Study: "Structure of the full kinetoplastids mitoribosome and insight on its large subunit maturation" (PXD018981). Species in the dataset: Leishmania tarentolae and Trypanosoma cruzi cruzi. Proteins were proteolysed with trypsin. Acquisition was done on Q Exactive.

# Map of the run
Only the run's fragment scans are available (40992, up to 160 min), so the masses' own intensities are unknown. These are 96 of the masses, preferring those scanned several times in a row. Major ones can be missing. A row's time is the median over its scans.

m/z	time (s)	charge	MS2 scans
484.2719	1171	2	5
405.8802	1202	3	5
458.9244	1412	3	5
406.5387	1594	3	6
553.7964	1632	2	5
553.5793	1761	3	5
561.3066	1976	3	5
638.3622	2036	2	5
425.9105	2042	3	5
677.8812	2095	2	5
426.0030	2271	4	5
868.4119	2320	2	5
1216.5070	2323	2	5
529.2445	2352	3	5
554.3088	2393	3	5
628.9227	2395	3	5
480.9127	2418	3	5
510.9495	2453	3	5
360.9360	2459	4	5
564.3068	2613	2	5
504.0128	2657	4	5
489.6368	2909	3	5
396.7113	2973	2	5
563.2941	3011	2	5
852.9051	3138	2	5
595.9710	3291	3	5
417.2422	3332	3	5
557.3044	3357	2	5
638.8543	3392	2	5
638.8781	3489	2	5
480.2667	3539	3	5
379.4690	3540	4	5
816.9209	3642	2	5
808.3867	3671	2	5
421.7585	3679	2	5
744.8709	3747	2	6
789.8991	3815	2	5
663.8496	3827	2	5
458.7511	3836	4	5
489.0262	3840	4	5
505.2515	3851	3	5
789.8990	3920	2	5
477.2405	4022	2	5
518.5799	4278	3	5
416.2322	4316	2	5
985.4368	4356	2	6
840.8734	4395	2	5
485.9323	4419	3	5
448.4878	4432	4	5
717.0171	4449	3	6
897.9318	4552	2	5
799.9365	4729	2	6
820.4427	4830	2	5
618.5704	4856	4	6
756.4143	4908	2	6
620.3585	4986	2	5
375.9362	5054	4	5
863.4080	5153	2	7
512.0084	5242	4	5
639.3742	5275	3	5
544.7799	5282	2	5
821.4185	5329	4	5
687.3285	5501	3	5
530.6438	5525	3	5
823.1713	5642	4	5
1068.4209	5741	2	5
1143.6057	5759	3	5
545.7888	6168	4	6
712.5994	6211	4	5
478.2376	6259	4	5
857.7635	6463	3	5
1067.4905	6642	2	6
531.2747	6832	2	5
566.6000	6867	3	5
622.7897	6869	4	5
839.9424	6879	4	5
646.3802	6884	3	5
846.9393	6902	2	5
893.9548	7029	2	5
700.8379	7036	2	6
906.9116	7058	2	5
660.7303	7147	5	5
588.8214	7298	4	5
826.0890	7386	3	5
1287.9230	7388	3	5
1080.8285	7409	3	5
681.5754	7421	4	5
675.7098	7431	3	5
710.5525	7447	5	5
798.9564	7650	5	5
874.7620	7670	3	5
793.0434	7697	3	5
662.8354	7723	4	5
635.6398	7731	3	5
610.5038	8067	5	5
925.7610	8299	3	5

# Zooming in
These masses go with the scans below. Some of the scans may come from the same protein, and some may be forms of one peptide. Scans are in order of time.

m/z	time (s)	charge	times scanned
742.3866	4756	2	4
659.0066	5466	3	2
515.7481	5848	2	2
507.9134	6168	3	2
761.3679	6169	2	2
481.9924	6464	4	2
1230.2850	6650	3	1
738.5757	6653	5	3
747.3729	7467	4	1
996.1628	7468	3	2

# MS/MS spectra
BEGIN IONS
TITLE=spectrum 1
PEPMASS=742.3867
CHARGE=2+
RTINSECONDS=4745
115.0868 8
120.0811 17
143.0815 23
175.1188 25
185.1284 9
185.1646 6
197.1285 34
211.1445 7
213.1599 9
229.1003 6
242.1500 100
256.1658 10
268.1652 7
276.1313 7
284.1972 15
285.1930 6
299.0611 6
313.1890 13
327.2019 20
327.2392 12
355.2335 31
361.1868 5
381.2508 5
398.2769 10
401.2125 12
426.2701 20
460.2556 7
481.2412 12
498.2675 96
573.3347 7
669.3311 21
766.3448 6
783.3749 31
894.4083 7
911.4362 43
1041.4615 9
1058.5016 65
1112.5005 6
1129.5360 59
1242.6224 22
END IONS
Identified fragments: 175.1188 [y1 +R], 401.2125 [y3 +PE], 498.2675 [y4 +P], 669.3311 [y6 +GN], 783.3749 [y7 +N], 911.4362 [y8 +Q], 1058.5016 [y9 +F], 1129.5360 [y10 +A], 1242.6224 [y11 +L], 143.0815 [b2 +AA], 242.1500 [b3 +V], 355.2335 [b4 +L], 426.2701 [b5 +A], 573.3347 [b6 +F], 481.2412 [y4-NH3], 766.3448 [y7-NH3], 894.4083 [y8-NH3], 115.0868 [a2], 327.2392 [a4], 398.2769 [a5], 185.1284 [internal LA], 185.1646 [internal VL-CO], 213.1599 [internal VL], 284.1972 [internal AVL], 460.2556 [internal LAFQ], 120.0811 [F immonium]
Possible peptides: {"AAVLAFQNGNPPER": "99%"}

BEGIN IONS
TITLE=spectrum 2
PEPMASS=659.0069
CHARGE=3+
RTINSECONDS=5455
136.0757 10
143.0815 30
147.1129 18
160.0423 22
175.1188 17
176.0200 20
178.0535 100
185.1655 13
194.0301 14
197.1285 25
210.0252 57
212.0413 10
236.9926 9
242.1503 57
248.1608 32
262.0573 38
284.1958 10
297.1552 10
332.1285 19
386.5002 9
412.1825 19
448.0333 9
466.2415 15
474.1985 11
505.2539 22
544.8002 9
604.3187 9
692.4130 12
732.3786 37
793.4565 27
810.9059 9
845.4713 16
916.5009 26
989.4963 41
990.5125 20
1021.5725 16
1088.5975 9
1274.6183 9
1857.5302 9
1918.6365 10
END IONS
Against scan 1, this peptide measures about 491.24 Da heavier. Shared peaks include scan 1's b2 and b3. Moved by the same mass: scan 1's y7 to 1274.6183 (y11 here).
Identified fragments: 147.1129 [y1 +K], 248.1608 [y2 +T], 1274.6183 [y11], 143.0815 [b2 +AA], 242.1503 [b3 +V], 284.1958 [internal AVL]
Possible peptides: {"AAVLAFQNGNPPERFDTK": "90%"}
Likely also present: AAMEAIQVAQMR/2 at m/z 659.83, with 175.1188 [y1], 474.1985 [b5], 505.2539 [y4], 732.3786 [y6], 845.4713 [y7], 916.5009 [y8]

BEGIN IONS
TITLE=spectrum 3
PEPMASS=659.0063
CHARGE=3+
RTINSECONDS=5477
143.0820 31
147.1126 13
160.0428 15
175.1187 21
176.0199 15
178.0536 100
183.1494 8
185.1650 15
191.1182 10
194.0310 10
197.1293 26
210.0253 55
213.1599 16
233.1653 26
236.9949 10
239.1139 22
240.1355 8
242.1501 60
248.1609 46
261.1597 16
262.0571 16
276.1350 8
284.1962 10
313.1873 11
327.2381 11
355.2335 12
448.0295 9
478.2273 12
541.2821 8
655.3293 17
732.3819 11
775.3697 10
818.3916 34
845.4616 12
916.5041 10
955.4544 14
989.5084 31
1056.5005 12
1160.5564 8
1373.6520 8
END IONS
The same precursor as scan 2 and at about the same time. The peaks in common include that scan's b2, b3, y1 and y2.
Identified fragments: 147.1126 [y1 +K], 248.1609 [y2 +T], 989.5084 [y8], 1160.5564 [y10 +GN], 775.3697 [y13^2 +FQN], 143.0820 [b2 +AA], 242.1501 [b3 +V], 355.2335 [b4 +L], 327.2381 [a4], 284.1962 [internal AVL]
Possible peptides: {"AAVLAFQNGNPPERFDTK": "90%"}

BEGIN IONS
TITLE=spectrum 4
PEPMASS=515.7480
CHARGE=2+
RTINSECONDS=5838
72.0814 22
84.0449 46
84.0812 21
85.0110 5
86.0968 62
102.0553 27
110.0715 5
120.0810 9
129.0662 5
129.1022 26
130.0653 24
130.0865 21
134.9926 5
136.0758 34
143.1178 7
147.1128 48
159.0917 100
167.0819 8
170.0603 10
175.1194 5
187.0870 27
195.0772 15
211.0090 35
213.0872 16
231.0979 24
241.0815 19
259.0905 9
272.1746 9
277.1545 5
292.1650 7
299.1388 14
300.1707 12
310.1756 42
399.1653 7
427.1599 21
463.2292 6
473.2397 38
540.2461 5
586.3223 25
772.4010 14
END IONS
Identified fragments: 147.1128 [y1 +K], 310.1756 [y2 +Y], 473.2397 [y3 +Y], 586.3223 [y4 +L], 772.4010 [y5 +W], 259.0905 [b2 +EE], 129.1022 [y1-H2O], 130.0865 [y1-NH3], 292.1650 [y2-H2O], 241.0815 [b2-H2O], 427.1599 [b3-H2O], 540.2461 [b4-H2O], 102.0553 [a1], 231.0979 [a2], 272.1746 [internal WL-CO], 277.1545 [internal LY], 300.1707 [internal WL], 84.0449 [E-H2O immonium], 84.0812 [K-NH3 immonium], 86.0968 [L/I immonium], 136.0758 [Y immonium], 159.0917 [W immonium]
Possible peptides: {"EEWLYYK": "99%"}

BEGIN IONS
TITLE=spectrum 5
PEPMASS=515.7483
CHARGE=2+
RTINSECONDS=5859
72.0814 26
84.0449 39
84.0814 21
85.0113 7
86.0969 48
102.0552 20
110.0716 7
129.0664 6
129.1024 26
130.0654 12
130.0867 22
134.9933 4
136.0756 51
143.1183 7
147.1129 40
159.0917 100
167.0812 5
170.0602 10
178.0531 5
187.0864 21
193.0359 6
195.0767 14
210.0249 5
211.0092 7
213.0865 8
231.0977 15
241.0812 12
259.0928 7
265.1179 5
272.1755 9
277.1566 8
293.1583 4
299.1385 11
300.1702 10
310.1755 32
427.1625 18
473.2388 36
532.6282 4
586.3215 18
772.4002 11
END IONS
Same precursor as scan 4 and at about the same time. The peaks in common include that scan's b2, y1, y2, y3, y4 and y5.
Identified fragments: 147.1129 [y1 +K], 310.1755 [y2 +Y], 473.2388 [y3 +Y], 586.3215 [y4 +L], 772.4002 [y5 +W], 259.0928 [b2 +EE], 129.1024 [y1-H2O], 130.0867 [y1-NH3], 241.0812 [b2-H2O], 427.1625 [b3-H2O], 102.0552 [a1], 231.0977 [a2], 272.1755 [internal WL-CO], 277.1566 [internal LY], 300.1702 [internal WL], 84.0449 [E-H2O immonium], 84.0814 [K-NH3 immonium], 86.0969 [L/I immonium], 136.0756 [Y immonium], 159.0917 [W immonium]
Possible peptides: {"EEWLYYK": "99%"}

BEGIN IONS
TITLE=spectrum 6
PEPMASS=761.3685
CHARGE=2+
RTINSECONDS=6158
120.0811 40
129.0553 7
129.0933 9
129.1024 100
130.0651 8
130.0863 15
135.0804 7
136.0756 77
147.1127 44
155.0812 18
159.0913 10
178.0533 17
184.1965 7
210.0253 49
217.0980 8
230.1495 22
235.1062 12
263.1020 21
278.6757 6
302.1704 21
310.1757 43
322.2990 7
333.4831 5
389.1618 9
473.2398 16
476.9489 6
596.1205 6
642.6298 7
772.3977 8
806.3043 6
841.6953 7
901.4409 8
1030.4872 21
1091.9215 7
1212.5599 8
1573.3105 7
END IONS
Relative to scan 5, the neutral mass is about 491.24 Da heavier. Shared peaks include scan 5's y1, y2, y3 and y5.
Identified fragments: 147.1127 [y1 +K], 310.1757 [y2 +Y], 473.2398 [y3 +Y], 772.3977 [y5 +WL], 901.4409 [y6 +E], 1030.4872 [y7 +E], 263.1020 [b2 +FD], 1212.5599 [b9], 129.1024 [y1-H2O], 130.0863 [y1-NH3], 235.1062 [a2], 230.1495 [internal TK], 120.0811 [F immonium], 136.0756 [Y immonium], 159.0913 [W immonium]
Possible peptides: {"FDTKEEWLYYK": "99%"}

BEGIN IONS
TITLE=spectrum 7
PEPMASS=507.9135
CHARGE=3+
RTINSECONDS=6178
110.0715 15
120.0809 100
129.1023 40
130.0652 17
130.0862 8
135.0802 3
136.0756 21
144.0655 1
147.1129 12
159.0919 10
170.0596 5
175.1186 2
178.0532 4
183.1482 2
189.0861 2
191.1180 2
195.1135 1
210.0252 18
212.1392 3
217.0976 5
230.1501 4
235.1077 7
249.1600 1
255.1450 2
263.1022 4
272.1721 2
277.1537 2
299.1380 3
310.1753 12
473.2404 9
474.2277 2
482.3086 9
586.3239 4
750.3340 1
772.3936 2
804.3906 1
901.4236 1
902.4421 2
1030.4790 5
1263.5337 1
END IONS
The same neutral mass as scan 6, at another charge and at about the same time. The peaks in common include that scan's b2, y1, y2, y3, y5 and y7.
Identified fragments: 147.1129 [y1 +K], 310.1753 [y2 +Y], 473.2404 [y3 +Y], 586.3239 [y4 +L], 772.3936 [y5 +W], 1030.4790 [y7 +EE], 263.1022 [b2 +FD], 750.3340 [b6], 129.1023 [y1-H2O], 130.0862 [y1-NH3], 474.2277 [b4-H2O], 235.1077 [a2], 212.1392 [internal TK-H2O], 230.1501 [internal TK], 249.1600 [internal LY-CO], 277.1537 [internal LY], 120.0809 [F immonium], 136.0756 [Y immonium], 159.0919 [W immonium]
Possible peptides: {"FDTKEEWLYYK": "99%"}

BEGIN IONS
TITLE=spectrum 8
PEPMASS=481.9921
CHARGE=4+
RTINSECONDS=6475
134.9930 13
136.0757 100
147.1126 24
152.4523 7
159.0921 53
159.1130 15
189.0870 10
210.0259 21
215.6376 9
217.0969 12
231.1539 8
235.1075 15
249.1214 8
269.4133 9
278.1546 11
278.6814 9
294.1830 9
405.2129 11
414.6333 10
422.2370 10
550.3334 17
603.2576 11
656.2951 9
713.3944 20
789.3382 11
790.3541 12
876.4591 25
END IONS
Compared with scan 6, the neutral mass is about 403.22 Da heavier. Shared peaks include that scan's y1. Shifted by that mass: that scan's y2 to 713.3944 (y5 here), y3 to 876.4591 (y6 here).
Identified fragments: 147.1126 [y1 +K], 294.1830 [y2 +F], 422.2370 [y3 +Q], 550.3334 [y4 +K], 713.3944 [y5 +Y], 876.4591 [y6 +Y], 405.2129 [y3-NH3], 235.1075 [a2], 136.0757 [Y immonium], 159.0921 [W immonium]
Possible peptides: {"FDTKEEWLYYKQFK": "90%"}

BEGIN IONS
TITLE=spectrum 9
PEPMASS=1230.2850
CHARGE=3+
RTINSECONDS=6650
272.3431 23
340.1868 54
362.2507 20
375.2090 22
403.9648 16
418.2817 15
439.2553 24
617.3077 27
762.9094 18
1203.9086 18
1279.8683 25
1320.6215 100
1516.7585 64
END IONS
Identified fragments: 375.2090 [y3 +MPK], 617.3077 [y5 +NQ], 1320.6215 [y11], 1516.7585 [y13 +PV], 340.1868 [internal PEL], 439.2553 [internal VPEL]
Possible peptides: {"VVPELPEKYRPHQN[Deamidated]GIDQAPVPNYSEINQMPK": "55%"}

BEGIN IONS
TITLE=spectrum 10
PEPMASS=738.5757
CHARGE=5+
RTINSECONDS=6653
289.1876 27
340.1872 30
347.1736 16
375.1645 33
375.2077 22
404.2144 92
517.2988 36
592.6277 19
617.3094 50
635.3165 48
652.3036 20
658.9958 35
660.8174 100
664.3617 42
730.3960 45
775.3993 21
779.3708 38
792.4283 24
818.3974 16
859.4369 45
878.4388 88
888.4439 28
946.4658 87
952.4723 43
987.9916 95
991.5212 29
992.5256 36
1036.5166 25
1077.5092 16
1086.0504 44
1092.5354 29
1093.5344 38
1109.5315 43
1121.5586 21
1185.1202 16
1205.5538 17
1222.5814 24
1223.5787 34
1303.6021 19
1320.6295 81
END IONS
Identified fragments: 375.2077 [y3 +MPK], 617.3094 [y5 +NQ], 730.3960 [y6 +I], 859.4369 [y7 +E], 946.4658 [y8 +S], 1109.5315 [y9 +Y], 1223.5787 [y10 +N], 1320.6295 [y11 +P], 660.8174 [y11^2], 1185.1202 [b21^2], 1303.6021 [y11-NH3], 652.3036 [y11-NH3^2], 340.1872 [internal PEL], 375.1645 [internal PNY]
Possible peptides: {"VVPELPEKYRPHQN[Deamidated]GIDQAPVPNYSEINQMPK": "85%"}

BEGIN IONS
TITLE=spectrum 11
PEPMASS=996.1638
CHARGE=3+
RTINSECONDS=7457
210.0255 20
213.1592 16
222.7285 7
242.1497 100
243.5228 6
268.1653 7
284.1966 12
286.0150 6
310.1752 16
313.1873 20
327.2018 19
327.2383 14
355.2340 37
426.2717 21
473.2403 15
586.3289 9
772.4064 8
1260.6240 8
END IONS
Compared with scan 6, this peptide measures about 1464.75 Da heavier. Recurring here: that scan's y2, y3 and y5.
Identified fragments: 310.1752 [y2 +YK], 473.2403 [y3 +Y], 586.3289 [y4 +L], 772.4064 [y5 +W], 242.1497 [b3 +AAV], 355.2340 [b4 +L], 426.2717 [b5 +A], 327.2383 [a4], 213.1592 [internal VL], 284.1966 [internal AVL]
Possible peptides: {"AAVLAFQNGNPPERFDTKEEWLYYK": "90%"}

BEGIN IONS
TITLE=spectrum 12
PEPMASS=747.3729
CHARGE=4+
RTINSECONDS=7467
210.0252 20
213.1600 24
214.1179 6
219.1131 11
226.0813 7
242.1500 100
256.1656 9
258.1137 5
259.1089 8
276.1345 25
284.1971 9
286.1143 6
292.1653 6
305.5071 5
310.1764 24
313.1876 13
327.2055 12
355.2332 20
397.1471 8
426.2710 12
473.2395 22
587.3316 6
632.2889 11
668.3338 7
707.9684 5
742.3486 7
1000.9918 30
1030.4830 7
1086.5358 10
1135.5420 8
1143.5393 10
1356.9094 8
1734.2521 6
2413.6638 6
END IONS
Same neutral mass as scan 11, at another charge and at about the same time. Shared peaks include scan 11's b3, b4, b5, y2 and y3.
Identified fragments: 310.1764 [y2 +YK], 473.2395 [y3 +Y], 1030.4830 [y7], 1000.9918 [y15^2], 1143.5393 [y18^2 +NGN], 242.1500 [b3 +AAV], 355.2332 [b4 +L], 426.2710 [b5 +A], 292.1653 [y2-H2O], 213.1600 [internal VL], 219.1131 [internal AF], 276.1345 [internal FQ], 284.1971 [internal AVL], 286.1143 [internal NGN], 742.3486 [internal PPERFD]
Possible peptides: {"AAVLAFQNGNPPERFDTKEEWLYYK": "90%"}

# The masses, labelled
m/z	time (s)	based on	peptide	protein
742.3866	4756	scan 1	AAVLAFQNGNPPER	Small ribosomal subunit protein mS41 (A0A640KQY2)
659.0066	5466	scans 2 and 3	AAVLAFQNGNPPERFDTK	Small ribosomal subunit protein mS41 (A0A640KQY2)
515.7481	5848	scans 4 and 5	EEWLYYK	Small ribosomal subunit protein mS41 (A0A640KQY2)
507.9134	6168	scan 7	FDTKEEWLYYK	Small ribosomal subunit protein mS41 (A0A640KQY2)
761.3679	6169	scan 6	FDTKEEWLYYK	Small ribosomal subunit protein mS41 (A0A640KQY2)
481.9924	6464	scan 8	FDTKEEWLYYKQFK	Small ribosomal subunit protein mS41 (A0A640KQY2)
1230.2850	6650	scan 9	VVPELPEKYRPHQN[Deamidated]GIDQAPVPNYSEINQMPK (uncertain)	Small ribosomal subunit protein mS41 (A0A640KQY2), if the peptide is right
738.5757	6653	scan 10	VVPELPEKYRPHQN[Deamidated]GIDQAPVPNYSEINQMPK	Small ribosomal subunit protein mS41 (A0A640KQY2)
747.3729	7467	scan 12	AAVLAFQNGNPPERFDTKEEWLYYK	Small ribosomal subunit protein mS41 (A0A640KQY2)
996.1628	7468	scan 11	AAVLAFQNGNPPERFDTKEEWLYYK	Small ribosomal subunit protein mS41 (A0A640KQY2)

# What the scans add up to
- Scans 1, 2, 3, 4, 5, 6, 7, 8, 10, 11 and 12: 7 peptides of Small ribosomal subunit protein mS41 (LtaPh_3306500, A0A640KQY2). These scans cover residues 106-133 and 141-172 of its 190 residues. Scan 9 may belong here too.